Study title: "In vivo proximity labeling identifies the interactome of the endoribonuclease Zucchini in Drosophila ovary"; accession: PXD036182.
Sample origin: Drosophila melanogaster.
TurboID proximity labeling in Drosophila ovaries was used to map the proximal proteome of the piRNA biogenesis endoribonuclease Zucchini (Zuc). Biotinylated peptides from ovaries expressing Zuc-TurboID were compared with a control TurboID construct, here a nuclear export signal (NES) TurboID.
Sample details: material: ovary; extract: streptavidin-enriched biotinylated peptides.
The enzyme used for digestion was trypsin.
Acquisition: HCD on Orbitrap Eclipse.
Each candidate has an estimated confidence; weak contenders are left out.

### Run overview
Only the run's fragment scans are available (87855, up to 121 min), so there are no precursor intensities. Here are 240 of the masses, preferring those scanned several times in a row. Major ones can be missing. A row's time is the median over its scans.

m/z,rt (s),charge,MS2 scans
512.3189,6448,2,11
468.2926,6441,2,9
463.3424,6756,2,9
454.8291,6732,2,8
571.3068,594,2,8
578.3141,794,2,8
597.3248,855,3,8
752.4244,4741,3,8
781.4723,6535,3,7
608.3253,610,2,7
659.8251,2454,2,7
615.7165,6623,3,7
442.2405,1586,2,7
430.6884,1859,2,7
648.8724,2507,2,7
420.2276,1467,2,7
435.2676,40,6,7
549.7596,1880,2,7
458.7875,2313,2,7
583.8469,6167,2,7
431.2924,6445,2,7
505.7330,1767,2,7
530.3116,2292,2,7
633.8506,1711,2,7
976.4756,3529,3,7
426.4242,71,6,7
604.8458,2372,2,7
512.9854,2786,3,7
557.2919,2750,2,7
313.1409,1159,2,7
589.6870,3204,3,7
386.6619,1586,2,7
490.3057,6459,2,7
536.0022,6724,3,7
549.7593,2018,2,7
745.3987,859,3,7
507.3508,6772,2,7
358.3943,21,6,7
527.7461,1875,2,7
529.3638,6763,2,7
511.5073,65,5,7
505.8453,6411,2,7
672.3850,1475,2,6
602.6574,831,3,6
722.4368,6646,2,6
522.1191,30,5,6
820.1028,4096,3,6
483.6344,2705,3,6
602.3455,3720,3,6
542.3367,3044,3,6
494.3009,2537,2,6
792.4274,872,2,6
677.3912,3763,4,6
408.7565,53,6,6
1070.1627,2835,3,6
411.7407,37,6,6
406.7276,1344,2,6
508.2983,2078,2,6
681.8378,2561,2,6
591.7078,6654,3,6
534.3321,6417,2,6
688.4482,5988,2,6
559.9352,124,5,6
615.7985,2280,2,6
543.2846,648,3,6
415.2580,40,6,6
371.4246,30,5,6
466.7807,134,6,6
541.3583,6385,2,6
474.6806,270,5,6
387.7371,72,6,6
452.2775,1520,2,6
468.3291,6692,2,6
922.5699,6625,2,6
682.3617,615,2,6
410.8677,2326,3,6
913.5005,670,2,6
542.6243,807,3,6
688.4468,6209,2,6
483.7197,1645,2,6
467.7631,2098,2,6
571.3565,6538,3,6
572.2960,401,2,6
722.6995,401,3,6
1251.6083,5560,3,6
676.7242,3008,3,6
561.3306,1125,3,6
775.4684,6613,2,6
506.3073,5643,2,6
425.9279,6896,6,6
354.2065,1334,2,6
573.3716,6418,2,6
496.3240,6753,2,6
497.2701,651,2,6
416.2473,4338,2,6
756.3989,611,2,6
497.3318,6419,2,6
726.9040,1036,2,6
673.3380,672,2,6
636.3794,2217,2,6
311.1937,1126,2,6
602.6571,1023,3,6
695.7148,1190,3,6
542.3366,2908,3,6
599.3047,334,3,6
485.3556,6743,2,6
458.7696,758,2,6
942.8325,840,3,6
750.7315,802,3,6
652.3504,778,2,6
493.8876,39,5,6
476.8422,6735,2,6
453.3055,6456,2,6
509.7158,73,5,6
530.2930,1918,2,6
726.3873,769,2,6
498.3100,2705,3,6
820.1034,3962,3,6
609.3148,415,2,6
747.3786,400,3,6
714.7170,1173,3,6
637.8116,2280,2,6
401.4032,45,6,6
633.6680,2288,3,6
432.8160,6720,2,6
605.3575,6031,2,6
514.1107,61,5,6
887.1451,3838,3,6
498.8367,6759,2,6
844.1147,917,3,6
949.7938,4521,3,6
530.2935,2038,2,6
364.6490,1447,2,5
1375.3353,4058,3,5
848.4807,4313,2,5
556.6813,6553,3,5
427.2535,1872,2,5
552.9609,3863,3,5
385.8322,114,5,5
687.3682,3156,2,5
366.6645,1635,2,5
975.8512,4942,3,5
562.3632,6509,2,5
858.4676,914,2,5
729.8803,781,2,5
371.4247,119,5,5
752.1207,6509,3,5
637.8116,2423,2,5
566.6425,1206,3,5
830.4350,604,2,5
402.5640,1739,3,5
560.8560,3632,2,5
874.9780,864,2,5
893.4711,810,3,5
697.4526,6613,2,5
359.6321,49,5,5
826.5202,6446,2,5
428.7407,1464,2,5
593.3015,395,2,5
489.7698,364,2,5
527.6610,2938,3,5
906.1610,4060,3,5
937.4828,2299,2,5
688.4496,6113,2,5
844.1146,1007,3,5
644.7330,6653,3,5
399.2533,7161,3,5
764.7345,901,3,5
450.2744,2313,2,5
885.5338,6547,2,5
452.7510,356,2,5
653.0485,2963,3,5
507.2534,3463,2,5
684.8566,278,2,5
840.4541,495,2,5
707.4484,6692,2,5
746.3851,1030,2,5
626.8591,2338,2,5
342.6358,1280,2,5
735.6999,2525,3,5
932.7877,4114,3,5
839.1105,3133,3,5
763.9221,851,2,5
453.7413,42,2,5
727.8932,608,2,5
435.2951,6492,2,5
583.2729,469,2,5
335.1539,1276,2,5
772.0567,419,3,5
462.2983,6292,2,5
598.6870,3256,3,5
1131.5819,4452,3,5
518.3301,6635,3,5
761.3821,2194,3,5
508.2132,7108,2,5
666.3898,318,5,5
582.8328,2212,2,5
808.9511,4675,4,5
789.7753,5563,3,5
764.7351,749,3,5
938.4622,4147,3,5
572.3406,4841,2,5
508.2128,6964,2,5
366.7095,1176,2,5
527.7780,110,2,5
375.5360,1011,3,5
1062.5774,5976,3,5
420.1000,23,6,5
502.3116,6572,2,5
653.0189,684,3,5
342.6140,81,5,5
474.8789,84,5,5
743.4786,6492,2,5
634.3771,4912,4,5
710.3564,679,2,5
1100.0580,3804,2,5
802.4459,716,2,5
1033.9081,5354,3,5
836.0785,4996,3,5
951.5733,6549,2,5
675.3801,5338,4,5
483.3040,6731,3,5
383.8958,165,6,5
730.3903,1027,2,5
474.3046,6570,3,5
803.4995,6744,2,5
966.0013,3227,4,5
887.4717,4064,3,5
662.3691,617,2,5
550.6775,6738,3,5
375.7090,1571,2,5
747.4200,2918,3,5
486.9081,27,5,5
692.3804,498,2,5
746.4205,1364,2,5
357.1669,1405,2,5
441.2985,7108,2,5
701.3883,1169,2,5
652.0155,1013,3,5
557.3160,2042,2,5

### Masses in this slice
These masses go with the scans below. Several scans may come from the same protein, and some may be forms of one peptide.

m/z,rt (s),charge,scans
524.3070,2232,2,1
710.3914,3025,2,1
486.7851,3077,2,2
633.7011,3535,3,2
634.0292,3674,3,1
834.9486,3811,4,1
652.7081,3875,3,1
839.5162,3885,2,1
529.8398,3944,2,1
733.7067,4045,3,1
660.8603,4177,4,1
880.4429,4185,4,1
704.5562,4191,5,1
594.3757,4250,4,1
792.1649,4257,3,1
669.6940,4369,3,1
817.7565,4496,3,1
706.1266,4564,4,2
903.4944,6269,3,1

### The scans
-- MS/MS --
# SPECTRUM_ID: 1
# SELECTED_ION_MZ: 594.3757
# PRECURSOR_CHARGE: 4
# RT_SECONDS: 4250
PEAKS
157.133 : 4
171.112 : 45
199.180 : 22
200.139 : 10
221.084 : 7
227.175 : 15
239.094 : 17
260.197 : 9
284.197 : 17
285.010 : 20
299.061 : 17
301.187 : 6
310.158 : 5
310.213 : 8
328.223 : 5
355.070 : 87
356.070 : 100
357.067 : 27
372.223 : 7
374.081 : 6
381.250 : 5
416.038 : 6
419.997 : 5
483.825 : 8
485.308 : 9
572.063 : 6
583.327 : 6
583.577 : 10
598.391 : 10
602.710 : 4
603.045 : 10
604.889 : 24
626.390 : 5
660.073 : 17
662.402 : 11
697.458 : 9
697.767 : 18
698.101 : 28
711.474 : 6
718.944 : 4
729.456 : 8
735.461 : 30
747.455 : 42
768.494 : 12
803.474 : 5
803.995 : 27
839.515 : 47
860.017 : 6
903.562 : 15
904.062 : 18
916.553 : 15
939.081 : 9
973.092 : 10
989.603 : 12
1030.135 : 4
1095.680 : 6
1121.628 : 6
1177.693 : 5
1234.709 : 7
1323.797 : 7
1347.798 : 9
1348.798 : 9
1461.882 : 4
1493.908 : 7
Peak assignments: y2 +LK = 260.197 | y8^2 = 483.825 | y9 +E = 1095.680 | y10^2 +L = 604.889 | y11 +D = 1323.797 | y11^2 = 662.402 | y12^2 +L = 718.944 | y13 +G = 1493.908 | y13^2 = 747.455 | y14^2 +I = 803.995 | y16^2 +KA = 903.562 | y16^3 = 602.710 | y17^2 +A = 939.081 | y17^3 = 626.390 | y18^2 +T = 989.603 | y18^3 = 660.073 | y19^3 +L = 697.767 | y20^3 +L = 735.461 | b2 +AV = 171.112 | b3 +L = 284.197 | b7 = 697.458 | b8 +A = 768.494 | b16^2 = 839.515 | LL-CO internal = 199.180 | AK internal = 200.139 | LL internal = 227.175 | TAK internal = 301.187 | LLT-H2O internal = 310.213 | LLT internal = 328.223 | TAKA internal = 372.223 | y19^3 isotope = 698.101 | y16^2 isotope = 904.062
Top hit: AVLLTAKAIGLDLELRPINLLK (confident, 99%)

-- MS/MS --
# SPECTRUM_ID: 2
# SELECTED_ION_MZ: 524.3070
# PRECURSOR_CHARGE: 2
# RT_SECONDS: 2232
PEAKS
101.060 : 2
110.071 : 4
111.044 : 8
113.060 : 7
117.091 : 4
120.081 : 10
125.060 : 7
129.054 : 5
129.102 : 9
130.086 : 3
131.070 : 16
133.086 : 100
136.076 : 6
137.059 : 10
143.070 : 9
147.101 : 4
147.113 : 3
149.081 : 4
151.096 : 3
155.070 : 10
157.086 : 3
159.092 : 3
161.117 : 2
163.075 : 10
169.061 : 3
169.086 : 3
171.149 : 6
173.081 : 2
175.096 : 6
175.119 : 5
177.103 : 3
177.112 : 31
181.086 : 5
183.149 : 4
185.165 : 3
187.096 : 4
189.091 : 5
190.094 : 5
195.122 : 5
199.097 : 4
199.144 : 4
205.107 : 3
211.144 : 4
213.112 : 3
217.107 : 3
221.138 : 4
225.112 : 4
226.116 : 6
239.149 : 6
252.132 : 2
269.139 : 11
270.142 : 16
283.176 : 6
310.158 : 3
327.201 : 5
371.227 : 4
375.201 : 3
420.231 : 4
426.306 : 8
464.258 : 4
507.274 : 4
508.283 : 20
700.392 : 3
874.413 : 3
Peak assignments: nothing assigned
Top hit: not identified

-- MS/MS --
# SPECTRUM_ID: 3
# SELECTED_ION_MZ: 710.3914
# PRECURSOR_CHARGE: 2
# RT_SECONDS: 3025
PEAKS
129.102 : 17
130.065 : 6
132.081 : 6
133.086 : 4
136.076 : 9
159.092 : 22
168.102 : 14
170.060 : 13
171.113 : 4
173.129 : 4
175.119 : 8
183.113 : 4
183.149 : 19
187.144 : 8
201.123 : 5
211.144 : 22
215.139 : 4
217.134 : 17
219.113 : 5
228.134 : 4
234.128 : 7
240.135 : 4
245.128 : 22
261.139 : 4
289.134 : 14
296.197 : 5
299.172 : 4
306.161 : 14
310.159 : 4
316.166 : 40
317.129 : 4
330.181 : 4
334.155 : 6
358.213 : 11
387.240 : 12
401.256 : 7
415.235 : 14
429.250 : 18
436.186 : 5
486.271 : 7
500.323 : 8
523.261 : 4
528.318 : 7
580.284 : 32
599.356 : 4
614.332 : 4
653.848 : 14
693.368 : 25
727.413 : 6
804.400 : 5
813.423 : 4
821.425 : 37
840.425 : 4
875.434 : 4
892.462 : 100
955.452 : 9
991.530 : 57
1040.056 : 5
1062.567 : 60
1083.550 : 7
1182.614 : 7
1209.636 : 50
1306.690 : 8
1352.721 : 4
Peak assignments: y1 +R = 175.119 | y4 +NSF = 523.261 | y5 +G = 580.284 | y6 +I = 693.368 | y7 +Q = 821.425 | y8 +A = 892.462 | y9 +V = 991.530 | y10 +A = 1062.567 | y11 +F = 1209.636 | y12 +P = 1306.690 | y12^2 = 653.848 | b2 +LP = 211.144 | b3 +F = 358.213 | b4 +A = 429.250 | b5 +V = 528.318 | b6 +A = 599.356 | b7 +Q = 727.413 | y7-NH3 = 804.400 | y8-NH3 = 875.434 | a2 = 183.149 | a4 = 401.256 | a5 = 500.323 | AV internal = 171.113 | PF-CO internal = 217.134 | FA internal = 219.113 | PF internal = 245.128 | VAQ internal = 299.172 | PFA internal = 316.166 | PFAV internal = 415.235 | PFAVA internal = 486.271 | PFAVAQ internal = 614.332
Top hit: LPFAVAQIGNSFR (confident, 99%)
Likely interfering peptide: WFVTILNQKQVQAVVKDYKLC(+57.02)EK/4 at m/z 710.14, with b2 = 334.155 | y3 = 436.186 | y6 = 840.425 | y7 = 955.452 | y8 = 1083.550 | y9 = 1182.614 | y11 = 1352.721

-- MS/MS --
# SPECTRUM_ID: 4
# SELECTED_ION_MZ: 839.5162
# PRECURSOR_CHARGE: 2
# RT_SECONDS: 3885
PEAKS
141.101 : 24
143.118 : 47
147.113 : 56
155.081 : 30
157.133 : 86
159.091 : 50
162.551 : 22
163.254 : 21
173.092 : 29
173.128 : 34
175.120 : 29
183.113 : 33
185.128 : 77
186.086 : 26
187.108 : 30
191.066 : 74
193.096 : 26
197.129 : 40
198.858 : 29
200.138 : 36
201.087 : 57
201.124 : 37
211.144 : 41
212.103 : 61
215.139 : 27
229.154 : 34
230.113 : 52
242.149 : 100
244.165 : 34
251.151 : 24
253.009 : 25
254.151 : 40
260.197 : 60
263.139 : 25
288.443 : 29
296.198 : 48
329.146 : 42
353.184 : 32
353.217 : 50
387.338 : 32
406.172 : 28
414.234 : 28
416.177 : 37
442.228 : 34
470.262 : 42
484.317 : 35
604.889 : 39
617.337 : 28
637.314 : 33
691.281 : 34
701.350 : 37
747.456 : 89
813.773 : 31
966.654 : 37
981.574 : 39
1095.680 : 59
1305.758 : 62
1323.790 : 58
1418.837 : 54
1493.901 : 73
Against scan 1, this peptide measures about 696.46 Da lighter. Shared peaks include that scan's y2, y9, y10^2, y11, y13 and y13^2.
Peak assignments: y1 +K = 147.113 | y2 +L = 260.197 | y8 = 966.654 | y9 +E = 1095.680 | y10^2 +L = 604.889 | y11 +D = 1323.790 | y13 +GL = 1493.901 | y13^2 = 747.456 | b2 +AI = 185.128 | b3 +G = 242.149 | b5 +LD = 470.262 | b9 = 981.574 | b12 +PIN = 1305.758 | b13 +L = 1418.837 | a2 = 157.133
Top hit: AIGLDLELRPINLLK (confident, 99%)

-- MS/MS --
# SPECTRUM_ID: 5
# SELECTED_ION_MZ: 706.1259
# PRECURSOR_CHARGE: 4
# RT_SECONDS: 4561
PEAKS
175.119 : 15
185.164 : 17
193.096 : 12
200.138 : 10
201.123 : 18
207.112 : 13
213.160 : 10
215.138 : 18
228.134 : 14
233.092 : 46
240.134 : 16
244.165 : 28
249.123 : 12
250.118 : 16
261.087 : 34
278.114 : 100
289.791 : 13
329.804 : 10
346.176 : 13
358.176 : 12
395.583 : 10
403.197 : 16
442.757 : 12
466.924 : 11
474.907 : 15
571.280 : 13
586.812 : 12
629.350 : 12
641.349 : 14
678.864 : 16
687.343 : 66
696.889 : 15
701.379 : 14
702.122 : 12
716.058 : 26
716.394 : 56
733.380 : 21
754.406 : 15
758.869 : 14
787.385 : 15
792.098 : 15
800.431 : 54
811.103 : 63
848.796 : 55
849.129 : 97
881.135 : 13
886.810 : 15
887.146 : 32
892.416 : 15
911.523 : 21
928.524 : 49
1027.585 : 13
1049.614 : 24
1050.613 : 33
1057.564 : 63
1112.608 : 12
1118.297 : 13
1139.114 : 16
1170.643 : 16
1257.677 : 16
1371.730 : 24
Peak assignments: y1 +R = 175.119 | y5 = 687.343 | y6 +I = 800.431 | y7 +K = 928.524 | y8 +E = 1057.564 | y9 +I = 1170.643 | y10 +S = 1257.677 | y10^2 = 629.350 | y11 +N = 1371.730 | y18^3 = 716.058 | y19^3 +D = 754.406 | y20^3 +L = 792.098 | y21^3 +G = 811.103 | y22^3 +L = 848.796 | y23^3 +N = 886.810 | b2 +YN = 278.114 | b2-NH3 = 261.087 | a2 = 250.118 | NL-CO internal = 200.138 | SI internal = 201.123 | NL internal = 228.134 | FT internal = 249.123 | y18^3 isotope = 716.394 | y22^3 isotope = 849.129 | y23^3 isotope = 887.146
Top hit: YNLGLDLRTAAYVNSIEKIFTTYR (confident, 99%)

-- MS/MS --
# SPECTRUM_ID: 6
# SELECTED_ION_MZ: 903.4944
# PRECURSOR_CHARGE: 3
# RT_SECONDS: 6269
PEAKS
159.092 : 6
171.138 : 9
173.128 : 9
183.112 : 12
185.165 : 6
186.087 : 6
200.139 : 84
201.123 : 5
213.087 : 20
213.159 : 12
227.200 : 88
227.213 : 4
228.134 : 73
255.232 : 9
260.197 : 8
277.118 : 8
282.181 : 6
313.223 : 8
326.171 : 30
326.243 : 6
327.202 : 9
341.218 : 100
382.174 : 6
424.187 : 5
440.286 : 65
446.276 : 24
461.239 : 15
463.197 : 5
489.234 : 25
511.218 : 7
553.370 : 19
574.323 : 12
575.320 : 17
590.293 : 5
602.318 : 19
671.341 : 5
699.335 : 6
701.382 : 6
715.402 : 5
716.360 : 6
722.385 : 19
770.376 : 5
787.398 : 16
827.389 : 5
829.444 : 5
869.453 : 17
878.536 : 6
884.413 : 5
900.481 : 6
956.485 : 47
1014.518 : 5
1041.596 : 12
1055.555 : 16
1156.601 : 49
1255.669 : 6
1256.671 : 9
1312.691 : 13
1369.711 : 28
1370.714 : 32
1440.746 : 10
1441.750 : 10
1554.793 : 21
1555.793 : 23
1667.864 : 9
Peak assignments: y2 +LK = 260.197 | y3 +W = 446.276 | y4 +E = 575.320 | y5 +F = 722.385 | y6 +F = 869.453 | y7 +S = 956.485 | y8 +V = 1055.555 | y9 +T = 1156.601 | y10 +V = 1255.669 | y11 +G = 1312.691 | y12 +G = 1369.711 | y13 +A = 1440.746 | y14 +N = 1554.793 | y15 +I = 1667.864 | b2 +NI = 228.134 | b3 +L = 341.218 | b4 +V = 440.286 | b5 +I = 553.370 | b8 +PDL = 878.536 | b9 +Y = 1041.596 | a2 = 200.139 | a3 = 313.223 | VT-CO internal = 173.128 | VT-H2O internal = 183.112 | LV-CO internal = 185.165 | NA internal = 186.087 | VT internal = 201.123 | PD internal = 213.087 | LV internal = 213.159 | FE internal = 277.118 | IPD internal = 326.171 | ILV internal = 326.243 | SFF internal = 382.174 | FFE internal = 424.187 | FEW internal = 463.197 | PDLY internal = 489.234 | SFFE internal = 511.218 | PDLYI internal = 602.318 | PDLYIN internal = 716.360 | imm W = 159.092 | y10 isotope = 1256.671 | y12 isotope = 1370.714 | y13 isotope = 1441.750 | y14 isotope = 1555.793
Top hit: NILVIPDLYINAGGVTVSFFEWLK (confident, 99%)

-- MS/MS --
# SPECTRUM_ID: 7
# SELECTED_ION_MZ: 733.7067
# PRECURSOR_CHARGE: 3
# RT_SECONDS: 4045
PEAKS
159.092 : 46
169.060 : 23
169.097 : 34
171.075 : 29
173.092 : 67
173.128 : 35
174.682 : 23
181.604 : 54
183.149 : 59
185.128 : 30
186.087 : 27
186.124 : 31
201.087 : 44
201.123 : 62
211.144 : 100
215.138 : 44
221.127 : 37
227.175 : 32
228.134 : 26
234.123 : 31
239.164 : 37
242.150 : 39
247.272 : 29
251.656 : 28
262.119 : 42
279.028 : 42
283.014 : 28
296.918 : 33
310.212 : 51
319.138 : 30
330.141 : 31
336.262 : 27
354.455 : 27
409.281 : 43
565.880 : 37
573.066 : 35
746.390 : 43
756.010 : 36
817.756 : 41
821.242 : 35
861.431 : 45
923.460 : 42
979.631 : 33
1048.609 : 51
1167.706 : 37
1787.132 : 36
Peak assignments: nothing assigned
Top hit: not identified

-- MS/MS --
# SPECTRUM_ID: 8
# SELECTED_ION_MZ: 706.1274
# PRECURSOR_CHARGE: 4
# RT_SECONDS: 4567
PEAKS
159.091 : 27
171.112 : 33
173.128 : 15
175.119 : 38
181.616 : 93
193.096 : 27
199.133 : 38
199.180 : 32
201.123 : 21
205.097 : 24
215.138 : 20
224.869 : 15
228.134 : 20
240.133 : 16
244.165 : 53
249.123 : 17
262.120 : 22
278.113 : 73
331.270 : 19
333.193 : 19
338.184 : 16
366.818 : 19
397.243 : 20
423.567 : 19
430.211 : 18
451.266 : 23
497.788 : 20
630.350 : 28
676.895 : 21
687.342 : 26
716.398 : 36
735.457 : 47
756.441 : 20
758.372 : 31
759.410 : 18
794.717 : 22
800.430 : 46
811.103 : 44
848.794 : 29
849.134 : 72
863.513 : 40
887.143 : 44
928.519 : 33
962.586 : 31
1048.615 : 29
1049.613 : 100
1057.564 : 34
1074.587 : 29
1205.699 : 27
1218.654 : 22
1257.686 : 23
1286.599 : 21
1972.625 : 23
The same precursor as scan 5 and at about the same time. The peaks in common include that scan's y1, y5, y6, y7, y8, y10, y21^3 and y22^3.
Peak assignments: y1 +R = 175.119 | y2 +Y = 338.184 | y5 +FTT = 687.342 | y6 +I = 800.430 | y7 +K = 928.519 | y8 +E = 1057.564 | y10 +SI = 1257.686 | y21^3 = 811.103 | y22^3 +L = 848.794 | b2 +YN = 278.113 | b4-H2O = 430.211 | y22^3 isotope = 849.134
Top hit: YNLGLDLRTAAYVNSIEKIFTTYR (probable, 90%)

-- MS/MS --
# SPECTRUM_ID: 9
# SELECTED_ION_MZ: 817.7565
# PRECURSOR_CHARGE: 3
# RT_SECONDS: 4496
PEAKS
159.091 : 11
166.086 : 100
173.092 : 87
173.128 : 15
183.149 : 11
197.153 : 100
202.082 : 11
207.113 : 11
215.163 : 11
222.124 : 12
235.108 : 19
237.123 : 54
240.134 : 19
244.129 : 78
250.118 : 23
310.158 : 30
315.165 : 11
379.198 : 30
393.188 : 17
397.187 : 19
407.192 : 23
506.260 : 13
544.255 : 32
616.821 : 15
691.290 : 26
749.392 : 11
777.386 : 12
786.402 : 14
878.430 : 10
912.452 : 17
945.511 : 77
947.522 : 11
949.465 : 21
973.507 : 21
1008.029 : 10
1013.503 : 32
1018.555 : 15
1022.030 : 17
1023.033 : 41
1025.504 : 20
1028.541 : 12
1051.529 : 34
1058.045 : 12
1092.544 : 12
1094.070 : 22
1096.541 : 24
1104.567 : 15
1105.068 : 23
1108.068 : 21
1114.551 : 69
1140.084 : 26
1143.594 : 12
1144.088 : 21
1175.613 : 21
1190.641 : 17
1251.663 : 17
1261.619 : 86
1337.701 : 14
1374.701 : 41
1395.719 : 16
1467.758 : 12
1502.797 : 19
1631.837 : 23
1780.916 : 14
Peak assignments: y1 +F = 166.086 | y2 +A = 237.123 | y7 = 749.392 | y8 +Y = 912.452 | y9 +T = 1013.503 | y10 +T = 1114.551 | y11 +F = 1261.619 | y12 +I = 1374.701 | y13 +K = 1502.797 | y14 +E = 1631.837 | y17^2 +NSI = 973.507 | y19^2 +YV = 1104.567 | y20^2 +A = 1140.084 | y21^2 +A = 1175.613 | b2 +TA = 173.092 | b3 +A = 244.129 | b4 +Y = 407.192 | b5 +V = 506.260 | b9 = 949.465 | b11 +KI = 1190.641 | b12 +F = 1337.701 | b19^2 = 1051.529 | b20^2 +L = 1108.068 | b21^2 +A = 1143.594 | y10-H2O = 1096.541 | a4 = 379.198 | NS internal = 202.082 | AY-CO internal = 207.113 | AY internal = 235.108 | NSI internal = 315.165 | y19^2 isotope = 1105.068 | b21^2 isotope = 1144.088
Top hit: TAAYVNSIEKIFTTYRDAGLAF (confident, 99%)

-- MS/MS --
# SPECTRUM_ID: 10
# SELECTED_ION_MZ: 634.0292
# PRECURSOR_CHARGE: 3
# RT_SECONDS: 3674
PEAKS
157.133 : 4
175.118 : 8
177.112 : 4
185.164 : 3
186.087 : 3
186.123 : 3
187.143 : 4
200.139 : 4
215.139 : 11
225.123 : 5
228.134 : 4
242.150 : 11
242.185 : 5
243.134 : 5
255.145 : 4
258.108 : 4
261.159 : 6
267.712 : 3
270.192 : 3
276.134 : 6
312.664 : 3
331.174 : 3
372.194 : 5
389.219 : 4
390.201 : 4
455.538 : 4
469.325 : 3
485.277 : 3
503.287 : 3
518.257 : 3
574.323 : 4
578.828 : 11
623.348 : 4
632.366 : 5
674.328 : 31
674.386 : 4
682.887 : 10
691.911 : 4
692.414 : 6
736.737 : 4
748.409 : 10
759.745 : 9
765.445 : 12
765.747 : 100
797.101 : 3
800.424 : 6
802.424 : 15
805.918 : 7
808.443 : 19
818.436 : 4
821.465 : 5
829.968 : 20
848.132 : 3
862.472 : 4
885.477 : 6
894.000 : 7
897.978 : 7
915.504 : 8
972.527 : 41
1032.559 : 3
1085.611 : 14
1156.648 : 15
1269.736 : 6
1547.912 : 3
Peak assignments: y1 +R = 175.118 | y5 = 674.328 | y6 +K = 802.424 | y7 +I = 915.504 | y8 +G = 972.527 | y9 +I = 1085.611 | y10 +A = 1156.648 | y10^2 = 578.828 | y11 +L = 1269.736 | y12^2 +L = 691.911 | y13^2 +F = 765.445 | y14^2 +Q(+0.98) = 829.968 | y15^2 +Q = 894.000 | b2 +IQ = 242.150 | b4 +Q(+0.98)F = 518.257 | y2-H2O = 270.192 | y15-NH3^2 = 885.477 | b2-NH3 = 225.123 | IK internal = 242.185 | QQ(+0.98) internal = 258.108 | FL internal = 261.159 | Q(+0.98)FL internal = 390.201 | Q(+0.98)FLL internal = 503.287 | y12^2 isotope = 692.414
Top hit: IQQ(+0.98)FLLAIGIKPEC(+57.02)LR (confident, 98%)

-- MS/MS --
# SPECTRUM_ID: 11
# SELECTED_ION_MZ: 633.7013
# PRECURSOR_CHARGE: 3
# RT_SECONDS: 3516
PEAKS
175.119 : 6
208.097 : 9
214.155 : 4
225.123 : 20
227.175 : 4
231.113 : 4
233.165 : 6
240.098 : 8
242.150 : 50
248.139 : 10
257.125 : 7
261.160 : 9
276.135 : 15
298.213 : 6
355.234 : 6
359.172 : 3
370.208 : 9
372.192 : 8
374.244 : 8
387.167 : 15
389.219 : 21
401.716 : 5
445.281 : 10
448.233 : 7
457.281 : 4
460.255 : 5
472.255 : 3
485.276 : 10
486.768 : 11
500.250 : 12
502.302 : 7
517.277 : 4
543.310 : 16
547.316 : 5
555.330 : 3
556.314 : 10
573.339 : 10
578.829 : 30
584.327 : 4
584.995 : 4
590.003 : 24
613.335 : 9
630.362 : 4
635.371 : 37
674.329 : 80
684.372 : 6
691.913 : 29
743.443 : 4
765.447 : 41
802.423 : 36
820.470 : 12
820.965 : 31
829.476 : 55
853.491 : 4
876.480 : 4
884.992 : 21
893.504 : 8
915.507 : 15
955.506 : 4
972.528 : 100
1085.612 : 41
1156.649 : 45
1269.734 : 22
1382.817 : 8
Compared with scan 10, the neutral mass is about 0.98 Da lighter. Shared peaks include that scan's y7, y8, y9, y10, y10^2, y11, y12^2 and y13^2. Moved by the same mass, divided by the ion's charge: scan 10's b4 to 517.277, y14^2 to 829.476, y15^2 to 893.504.
Peak assignments: y1 +R = 175.119 | y3 +C(+57.02)L = 448.233 | y5 +PE = 674.329 | y6 +K = 802.423 | y6^2 = 401.716 | y7 +I = 915.507 | y8 +G = 972.528 | y8^2 = 486.768 | y9 +I = 1085.612 | y9^2 = 543.310 | y10 +A = 1156.649 | y10^2 = 578.829 | y11 +L = 1269.734 | y11^2 = 635.371 | y12 +L = 1382.817 | y12^2 = 691.913 | y13^2 +F = 765.447 | y14^2 +Q = 829.476 | y15^2 +Q = 893.504 | b2 +IQ = 242.150 | b3 +Q = 370.208 | b4 +F = 517.277 | b5 +L = 630.362 | b6 +L = 743.443 | y8-NH3 = 955.506 | y14-H2O^2 = 820.470 | y14-NH3^2 = 820.965 | y15-NH3^2 = 884.992 | b2-NH3 = 225.123 | b4-NH3 = 500.250 | b5-NH3 = 613.335 | a2 = 214.155 | LL internal = 227.175 | FL-CO internal = 233.165 | QF-CO internal = 248.139 | QQ internal = 257.125 | FL internal = 261.160 | QF internal = 276.135 | LLA internal = 298.213 | LAIG internal = 355.234 | FLL internal = 374.244 | QFL internal = 389.219 | FLLA internal = 445.281 | QFLL internal = 502.302
Top hit: IQQFLLAIGIKPEC(+57.02)LR (confident, 99%)

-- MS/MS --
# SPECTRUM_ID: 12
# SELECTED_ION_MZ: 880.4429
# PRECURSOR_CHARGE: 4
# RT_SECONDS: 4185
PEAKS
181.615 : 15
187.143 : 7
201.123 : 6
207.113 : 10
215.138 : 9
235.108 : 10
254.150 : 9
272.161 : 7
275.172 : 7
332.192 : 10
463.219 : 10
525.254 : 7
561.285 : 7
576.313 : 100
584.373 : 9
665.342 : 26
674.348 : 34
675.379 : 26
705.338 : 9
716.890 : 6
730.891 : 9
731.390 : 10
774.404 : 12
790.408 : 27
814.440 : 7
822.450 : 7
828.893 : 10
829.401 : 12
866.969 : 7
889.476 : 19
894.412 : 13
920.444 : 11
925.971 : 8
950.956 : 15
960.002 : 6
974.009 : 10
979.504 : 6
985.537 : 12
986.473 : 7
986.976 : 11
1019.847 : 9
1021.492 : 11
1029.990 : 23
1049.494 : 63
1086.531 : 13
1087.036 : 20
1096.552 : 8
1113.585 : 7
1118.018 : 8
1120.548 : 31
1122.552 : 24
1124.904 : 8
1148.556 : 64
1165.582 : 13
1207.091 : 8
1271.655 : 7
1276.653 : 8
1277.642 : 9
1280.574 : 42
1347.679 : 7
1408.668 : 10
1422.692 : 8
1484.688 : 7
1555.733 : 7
Peak assignments: y3 +GAK = 275.172 | y4 +G = 332.192 | y6 +PF = 576.313 | y7 +V = 675.379 | y8 +D = 790.408 | y9 +V = 889.476 | y11 +AC(+57.02) = 1120.548 | y12 +C(+57.02) = 1280.574 | y13 +K = 1408.668 | y14 +F = 1555.733 | y15^2 +T = 828.893 | y16^2 +M = 894.412 | y17^2 +L = 950.956 | y18^2 +A = 986.473 | y19^2 +S = 1029.990 | y20^2 +L = 1086.531 | b2 +FS = 235.108 | b4 +LD = 463.219 | b8 = 920.444 | b9 +E = 1049.494 | b9^2 = 525.254 | b10 +V = 1148.556 | b11 +K = 1276.653 | b12 +A = 1347.679 | b12^2 = 674.348 | b13^2 +L = 730.891 | b14^2 +S = 774.404 | b25^2 = 1422.692 | y2-NH3 = 201.123 | y19-NH3^2 = 1021.492 | b12-H2O^2 = 665.342 | b18-NH3^2 = 974.009 | a2 = 207.113 | ALS-H2O internal = 254.150 | ALS internal = 272.161 | b13^2 isotope = 731.390 | y15^2 isotope = 829.401 | y18^2 isotope = 986.976 | y20^2 isotope = 1087.036
Top hit: FSLDVSRDEVKALSALMTFKC(+57.02)AC(+57.02)VDVPFGGAK (confident, 99%)

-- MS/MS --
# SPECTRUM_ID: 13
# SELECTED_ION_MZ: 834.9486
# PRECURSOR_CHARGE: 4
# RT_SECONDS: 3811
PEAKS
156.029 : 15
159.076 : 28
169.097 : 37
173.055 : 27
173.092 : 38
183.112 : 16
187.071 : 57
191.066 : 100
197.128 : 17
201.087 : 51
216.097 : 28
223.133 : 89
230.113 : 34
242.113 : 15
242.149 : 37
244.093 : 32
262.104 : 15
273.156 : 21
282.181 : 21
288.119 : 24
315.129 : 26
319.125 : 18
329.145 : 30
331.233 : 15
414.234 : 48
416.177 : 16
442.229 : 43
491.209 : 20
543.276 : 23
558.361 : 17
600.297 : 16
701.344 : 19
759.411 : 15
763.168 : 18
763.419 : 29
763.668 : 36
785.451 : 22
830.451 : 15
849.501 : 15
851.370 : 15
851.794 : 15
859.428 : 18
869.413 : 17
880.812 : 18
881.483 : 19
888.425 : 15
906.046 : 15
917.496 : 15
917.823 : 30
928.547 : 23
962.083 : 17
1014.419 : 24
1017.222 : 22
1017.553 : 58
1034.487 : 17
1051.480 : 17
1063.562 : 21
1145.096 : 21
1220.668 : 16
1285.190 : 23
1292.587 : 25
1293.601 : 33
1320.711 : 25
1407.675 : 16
Peak assignments: y3 +LAK = 331.233 | y6 +AGV = 558.361 | y9 +QEL = 928.547 | y18^2 = 962.083 | y22^2 = 1220.668 | y23^2 +E = 1285.190 | y24^2 +A = 1320.711 | y24^3 = 880.812 | y28^3 = 1017.222 | y28^4 = 763.168 | b2 +DA = 187.071 | b3 +T = 288.119 | a2 = 159.076 | p-H2O^4 = 830.451 | y28^4 isotope = 763.419 | y28^4 2nd isotope = 763.668 | y28^3 isotope = 1017.553
Top hit: DATPALQAEC(+57.02)EDIIIKLDGLNKQELAGVLAK (probable, 90%)

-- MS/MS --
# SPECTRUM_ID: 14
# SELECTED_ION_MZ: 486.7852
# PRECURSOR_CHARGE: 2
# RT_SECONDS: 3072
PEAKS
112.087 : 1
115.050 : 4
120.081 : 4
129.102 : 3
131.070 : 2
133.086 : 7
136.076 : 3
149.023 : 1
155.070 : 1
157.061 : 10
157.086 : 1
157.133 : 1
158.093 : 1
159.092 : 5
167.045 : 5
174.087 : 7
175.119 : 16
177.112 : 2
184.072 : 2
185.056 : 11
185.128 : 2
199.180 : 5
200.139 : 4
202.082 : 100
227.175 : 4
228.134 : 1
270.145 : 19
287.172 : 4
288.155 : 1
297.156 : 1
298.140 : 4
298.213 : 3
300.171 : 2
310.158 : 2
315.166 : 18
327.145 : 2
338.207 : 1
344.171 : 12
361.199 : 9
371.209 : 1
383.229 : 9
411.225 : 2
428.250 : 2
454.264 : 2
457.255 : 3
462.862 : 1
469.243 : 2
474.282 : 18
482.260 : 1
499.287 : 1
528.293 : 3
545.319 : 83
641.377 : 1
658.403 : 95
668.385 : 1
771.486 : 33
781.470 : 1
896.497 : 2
Peak assignments: y1 +R = 175.119 | y2 +W = 361.199 | y3 +L = 474.282 | y4 +A = 545.319 | y5 +L = 658.403 | y6 +I = 771.486 | b2 +SN = 202.082 | b3 +I = 315.166 | b4 +L = 428.250 | b5 +A = 499.287 | y1-NH3 = 158.093 | y2-NH3 = 344.171 | y3-NH3 = 457.255 | y4-NH3 = 528.293 | y5-NH3 = 641.377 | b2-H2O = 184.072 | b2-NH3 = 185.056 | b3-H2O = 297.156 | b3-NH3 = 298.140 | b4-NH3 = 411.225 | b5-NH3 = 482.260 | a2 = 174.087 | a3 = 287.172 | LA-CO internal = 157.133 | LA internal = 185.128 | IL-CO internal = 199.180 | NI-CO internal = 200.139 | IL internal = 227.175 | NI internal = 228.134 | ILA internal = 298.213 | LW internal = 300.171 | ALW internal = 371.209 | imm R-NH3 = 112.087 | imm W = 159.092
Top hit: SNILALWR (confident, 99%)

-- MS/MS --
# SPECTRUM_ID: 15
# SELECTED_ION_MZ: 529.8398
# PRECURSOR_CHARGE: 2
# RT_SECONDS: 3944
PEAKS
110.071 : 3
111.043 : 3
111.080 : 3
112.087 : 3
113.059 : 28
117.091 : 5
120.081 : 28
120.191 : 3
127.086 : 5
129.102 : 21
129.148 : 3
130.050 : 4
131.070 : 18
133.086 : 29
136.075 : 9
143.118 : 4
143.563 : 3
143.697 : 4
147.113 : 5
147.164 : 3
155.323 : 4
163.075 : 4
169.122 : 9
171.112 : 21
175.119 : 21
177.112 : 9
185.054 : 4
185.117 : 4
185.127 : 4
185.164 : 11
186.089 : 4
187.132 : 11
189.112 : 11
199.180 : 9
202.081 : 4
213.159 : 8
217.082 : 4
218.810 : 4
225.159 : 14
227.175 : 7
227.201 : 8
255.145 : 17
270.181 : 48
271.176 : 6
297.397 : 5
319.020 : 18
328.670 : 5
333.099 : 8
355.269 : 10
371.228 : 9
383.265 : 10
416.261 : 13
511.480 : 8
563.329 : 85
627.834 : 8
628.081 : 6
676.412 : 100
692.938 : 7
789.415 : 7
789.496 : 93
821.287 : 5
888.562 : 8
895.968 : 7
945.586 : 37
Peak assignments: y1 +R = 175.119 | y3 +QI = 416.261 | y4 +F = 563.329 | y5 +L = 676.412 | y6 +L = 789.496 | y7 +V = 888.562 | y8 +G = 945.586 | b2 +LG = 171.112 | b3 +V = 270.181 | b4 +L = 383.265 | y2-NH3 = 271.176 | a2 = 143.118 | a4 = 355.269 | VL-CO internal = 185.164 | LL-CO internal = 199.180 | VL internal = 213.159 | LL internal = 227.175 | imm R-NH3 = 112.087 | imm F = 120.081
Top hit: LGVLLFQIR (confident, 99%)

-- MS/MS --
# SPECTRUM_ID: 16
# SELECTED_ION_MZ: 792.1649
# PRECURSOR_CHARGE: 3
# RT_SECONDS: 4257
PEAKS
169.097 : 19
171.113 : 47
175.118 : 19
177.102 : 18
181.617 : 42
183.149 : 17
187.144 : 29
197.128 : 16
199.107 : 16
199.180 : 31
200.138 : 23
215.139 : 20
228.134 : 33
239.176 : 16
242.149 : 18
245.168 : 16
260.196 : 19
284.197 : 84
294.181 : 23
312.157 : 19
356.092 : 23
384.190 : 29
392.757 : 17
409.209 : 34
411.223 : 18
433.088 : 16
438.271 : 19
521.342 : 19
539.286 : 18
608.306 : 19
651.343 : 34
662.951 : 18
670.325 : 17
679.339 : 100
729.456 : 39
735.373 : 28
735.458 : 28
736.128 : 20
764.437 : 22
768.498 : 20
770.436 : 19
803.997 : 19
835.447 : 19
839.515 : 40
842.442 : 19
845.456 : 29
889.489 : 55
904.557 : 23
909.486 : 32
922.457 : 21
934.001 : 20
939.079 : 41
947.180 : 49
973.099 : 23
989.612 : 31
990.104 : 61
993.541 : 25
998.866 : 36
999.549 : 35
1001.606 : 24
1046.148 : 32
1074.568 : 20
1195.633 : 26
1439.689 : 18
Same neutral mass as scan 1, in a different charge state and at about the same time. Recurring here: that scan's b3, b8, b16^2, y2, y14^2, y17^2, y18^2 and y20^3.
Peak assignments: y2 +LK = 260.196 | y3^2 +L = 187.144 | y14^2 = 803.997 | y17^2 +AKA = 939.079 | y18^2 +T = 989.612 | y19^2 +L = 1046.148 | y20^3 +L = 735.458 | b2 +AV = 171.113 | b3 +L = 284.197 | b8 = 768.498 | b16^2 = 839.515 | b19^2 +PIN = 1001.606 | AIG internal = 242.149 | PINL internal = 438.271
Top hit: AVLLTAKAIGLDLELRPINLLK (probable, 90%)

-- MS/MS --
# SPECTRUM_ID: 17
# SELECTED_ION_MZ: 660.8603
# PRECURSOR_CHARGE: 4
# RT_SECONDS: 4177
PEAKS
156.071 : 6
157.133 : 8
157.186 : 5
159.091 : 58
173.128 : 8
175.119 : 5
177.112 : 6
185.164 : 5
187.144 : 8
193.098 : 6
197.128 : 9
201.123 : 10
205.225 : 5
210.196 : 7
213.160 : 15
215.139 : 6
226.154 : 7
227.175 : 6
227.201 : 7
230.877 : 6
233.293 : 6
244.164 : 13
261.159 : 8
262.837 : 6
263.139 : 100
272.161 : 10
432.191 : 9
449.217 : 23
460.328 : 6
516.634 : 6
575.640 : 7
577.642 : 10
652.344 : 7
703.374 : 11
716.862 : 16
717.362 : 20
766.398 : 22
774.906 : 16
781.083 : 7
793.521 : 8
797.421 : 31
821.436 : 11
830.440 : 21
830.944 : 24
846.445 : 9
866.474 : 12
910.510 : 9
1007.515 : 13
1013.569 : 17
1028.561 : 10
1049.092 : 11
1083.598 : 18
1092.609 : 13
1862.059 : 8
Peak assignments: y7 = 797.421 | y8 +L = 910.510 | b8 = 846.445 | b12^2 = 652.344 | b13^2 +E = 716.862 | b14^2 +V = 766.398 | b15^2 +K = 830.440 | b16^3 +A = 577.642 | y10-NH3 = 1092.609 | b15-H2O^2 = 821.436 | ALS internal = 272.161 | b13^2 isotope = 717.362 | b15^2 isotope = 830.944
Top hit: GGIRFSLDVSRDEVKALSALMTFK (probable, 90%)

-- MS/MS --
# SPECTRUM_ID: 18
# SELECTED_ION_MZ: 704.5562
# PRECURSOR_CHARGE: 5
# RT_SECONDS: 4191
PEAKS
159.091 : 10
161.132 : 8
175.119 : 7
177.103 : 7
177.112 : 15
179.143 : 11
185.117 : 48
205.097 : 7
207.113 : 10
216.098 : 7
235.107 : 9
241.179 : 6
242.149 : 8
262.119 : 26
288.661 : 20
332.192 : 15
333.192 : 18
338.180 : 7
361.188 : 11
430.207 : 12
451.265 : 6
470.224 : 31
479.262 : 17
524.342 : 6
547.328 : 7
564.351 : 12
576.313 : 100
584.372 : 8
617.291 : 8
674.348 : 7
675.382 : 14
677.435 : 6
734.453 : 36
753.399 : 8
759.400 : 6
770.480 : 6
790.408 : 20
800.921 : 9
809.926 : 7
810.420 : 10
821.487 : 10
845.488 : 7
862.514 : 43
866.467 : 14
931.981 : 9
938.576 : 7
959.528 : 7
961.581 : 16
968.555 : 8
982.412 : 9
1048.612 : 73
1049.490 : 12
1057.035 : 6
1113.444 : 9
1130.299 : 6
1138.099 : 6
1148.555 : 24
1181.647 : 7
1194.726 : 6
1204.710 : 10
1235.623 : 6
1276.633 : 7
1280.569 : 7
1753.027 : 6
Same neutral mass as scan 12, in a different charge state and at about the same time. The peaks in common include that scan's b9, b10, b12^2, y4, y6, y7, y8 and y12.
Peak assignments: y4 = 332.192 | y5 +F = 479.262 | y6 +P = 576.313 | y6^2 = 288.661 | y7 +V = 675.382 | y8 +D = 790.408 | y12 = 1280.569 | y13^3 +K = 470.224 | b2 +FS = 235.107 | b9 = 1049.490 | b10 +V = 1148.555 | b12^2 +KA = 674.348 | b15^2 +LSA = 809.926 | b16^2 +L = 866.467 | b17^2 +M = 931.981 | b22^2 = 1235.623 | b15-H2O^2 = 800.921 | a2 = 207.113 | PFGGA internal = 430.207
Top hit: FSLDVSRDEVKALSALMTFKC(+57.02)AC(+57.02)VDVPFGGAK (confident, 99%)
Likely interfering peptide: GFGVSVQGIIIYR/2 at m/z 704.90, with y1 = 175.119 | b2 = 205.097 | b3 = 262.119 | y2 = 338.180 | b4 = 361.188 | y3 = 451.265 | y4 = 564.351 | y5 = 677.435 | y6 = 734.453 | y7 = 862.514 | y8 = 961.581 | y9 = 1048.612 | y11 = 1204.710

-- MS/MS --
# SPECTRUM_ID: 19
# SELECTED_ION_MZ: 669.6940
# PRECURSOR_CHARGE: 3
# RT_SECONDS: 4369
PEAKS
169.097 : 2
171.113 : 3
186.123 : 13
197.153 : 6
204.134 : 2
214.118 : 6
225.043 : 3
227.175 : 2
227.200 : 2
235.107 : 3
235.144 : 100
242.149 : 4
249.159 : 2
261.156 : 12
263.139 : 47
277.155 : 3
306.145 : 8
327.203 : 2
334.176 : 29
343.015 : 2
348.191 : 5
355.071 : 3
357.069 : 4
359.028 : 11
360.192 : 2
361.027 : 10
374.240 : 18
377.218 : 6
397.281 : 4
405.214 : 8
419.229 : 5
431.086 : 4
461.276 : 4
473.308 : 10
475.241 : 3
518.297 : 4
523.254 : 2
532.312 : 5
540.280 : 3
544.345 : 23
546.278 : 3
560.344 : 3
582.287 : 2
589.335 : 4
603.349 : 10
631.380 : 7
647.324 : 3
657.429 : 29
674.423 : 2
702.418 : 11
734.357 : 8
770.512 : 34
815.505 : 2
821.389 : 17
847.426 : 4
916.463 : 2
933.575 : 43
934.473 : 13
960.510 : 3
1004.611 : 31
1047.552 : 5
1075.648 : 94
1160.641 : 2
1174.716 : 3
Peak assignments: y3 +WNR = 475.241 | y4 +A = 546.278 | y5 +T = 647.324 | y6 +S = 734.357 | y7 +S = 821.389 | y8 +L = 934.473 | y9 +L = 1047.552 | y10 +L = 1160.641 | b2 +NV = 214.118 | b3 +I = 327.203 | b8 = 847.426 | b9 +L = 960.510 | y8-H2O = 916.463 | a2 = 186.123
Top hit: NVISFTGQLLLSSTAWNR (probable, 90%)
Likely interfering peptide: YVAAYLLAVLGGK/2 at m/z 669.40, with y2 = 204.134 | y3 = 261.156 | b2 = 263.139 | b3 = 334.176 | y4 = 374.240 | b4 = 405.214 | y5 = 473.308 | y6 = 544.345 | y7 = 657.429 | y8 = 770.512 | y9 = 933.575 | y10 = 1004.611 | y11 = 1075.648 | y12 = 1174.716

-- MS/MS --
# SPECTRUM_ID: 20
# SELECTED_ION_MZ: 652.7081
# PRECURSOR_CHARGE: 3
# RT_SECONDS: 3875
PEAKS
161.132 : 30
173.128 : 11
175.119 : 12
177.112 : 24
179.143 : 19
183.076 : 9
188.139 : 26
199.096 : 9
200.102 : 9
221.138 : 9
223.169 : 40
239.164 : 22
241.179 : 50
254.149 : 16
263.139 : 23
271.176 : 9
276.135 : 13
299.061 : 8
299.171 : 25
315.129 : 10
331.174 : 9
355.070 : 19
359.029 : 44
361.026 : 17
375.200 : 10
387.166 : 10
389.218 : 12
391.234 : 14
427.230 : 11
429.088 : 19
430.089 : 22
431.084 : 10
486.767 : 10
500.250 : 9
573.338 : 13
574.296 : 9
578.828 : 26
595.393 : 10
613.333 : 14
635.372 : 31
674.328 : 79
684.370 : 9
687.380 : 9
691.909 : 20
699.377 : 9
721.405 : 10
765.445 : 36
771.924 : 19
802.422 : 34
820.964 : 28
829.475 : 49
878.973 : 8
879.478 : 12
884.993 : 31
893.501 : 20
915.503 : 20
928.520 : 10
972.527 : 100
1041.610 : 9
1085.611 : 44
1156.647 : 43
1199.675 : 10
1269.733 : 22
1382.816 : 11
Against scan 11, this peptide measures about 57.02 Da heavier. Shared peaks include that scan's y10^2, y11, y11^2, y12, y12^2, y13^2, y14^2 and y15^2. Moved by the same mass: scan 11's b2 to 299.171, b3 to 427.230, b4 to 574.296, b5 to 687.380.
Peak assignments: y1 +R = 175.119 | y5 = 674.328 | y6 +K = 802.422 | y7 +I = 915.503 | y8 +G = 972.527 | y8^2 = 486.767 | y9 +I = 1085.611 | y10 +A = 1156.647 | y10^2 = 578.828 | y11 +L = 1269.733 | y11^2 = 635.372 | y12 +L = 1382.816 | y12^2 = 691.909 | y13^2 +F = 765.445 | y14^2 +Q = 829.475 | y15^2 +Q = 893.501 | b2 +(+57.02)-IQ = 299.171 | b3 +Q = 427.230 | b4 +F = 574.296 | b5 +L = 687.380 | b9 = 1041.610 | y14-NH3^2 = 820.964 | y15-NH3^2 = 884.993 | a2 = 271.176 | QF internal = 276.135 | QFL internal = 389.218
Top hit: (+57.02)-IQQFLLAIGIKPEC(+57.02)LR (likely, 70%)

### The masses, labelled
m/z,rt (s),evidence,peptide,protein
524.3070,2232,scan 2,unlabelled,-
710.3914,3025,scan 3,LPFAVAQIGNSFR,GlyRS
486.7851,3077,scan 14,SNILALWR,GlyRS
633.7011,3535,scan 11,IQQFLLAIGIKPEC(+57.02)LR,GlyRS
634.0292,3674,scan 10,IQQ(+0.98)FLLAIGIKPEC(+57.02)LR,GlyRS
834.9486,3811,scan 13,DATPALQAEC(+57.02)EDIIIKLDGLNKQELAGVLAK,GlyRS
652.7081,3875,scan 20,(+57.02)-IQQFLLAIGIKPEC(+57.02)LR (uncertain),"GlyRS, if the peptide is right"
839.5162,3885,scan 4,AIGLDLELRPINLLK,MIP15314p (D2NUG2)
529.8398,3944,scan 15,LGVLLFQIR,Cpes
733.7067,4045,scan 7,unlabelled,-
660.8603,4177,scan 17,GGIRFSLDVSRDEVKALSALMTFK,Gdh
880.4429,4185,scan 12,FSLDVSRDEVKALSALMTFKC(+57.02)AC(+57.02)VDVPFGGAK,Gdh
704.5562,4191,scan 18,FSLDVSRDEVKALSALMTFKC(+57.02)AC(+57.02)VDVPFGGAK,Gdh
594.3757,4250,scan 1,AVLLTAKAIGLDLELRPINLLK,MIP15314p (D2NUG2)
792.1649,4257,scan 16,AVLLTAKAIGLDLELRPINLLK,MIP15314p (D2NUG2)
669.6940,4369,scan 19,NVISFTGQLLLSSTAWNR,Cpes
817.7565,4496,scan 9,TAAYVNSIEKIFTTYRDAGLAF,Gdh
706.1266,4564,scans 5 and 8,YNLGLDLRTAAYVNSIEKIFTTYR,Gdh
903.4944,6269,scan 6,NILVIPDLYINAGGVTVSFFEWLK,Gdh

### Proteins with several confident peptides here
- Scans 1, 4 and 16: 2 peptides of MIP15314p (CG16936-RA, D2NUG2). These scans cover residues 34-55 of its 240 residues.
- Scans 3, 10, 11, 13 and 14: 4 peptides of Glycine--tRNA ligase (GlyRS, Q9VUK8). These scans cover residues 191-198, 262-292, 351-363 and 445-460 of its 765 residues. Scan 20 may belong here too.
- Scans 5, 6, 8, 9, 12, 17 and 18: 5 peptides of Glutamate dehydrogenase, mitochondrial (Gdh, P54385). These scans cover residues 139-174, 413-436 and 533-562 of its 562 residues.
- Scans 15 and 19: 2 peptides of Ceramide phosphoethanolamine synthase (Cpes, O77475). These scans cover residues 174-182 and 272-289 of its 392 residues.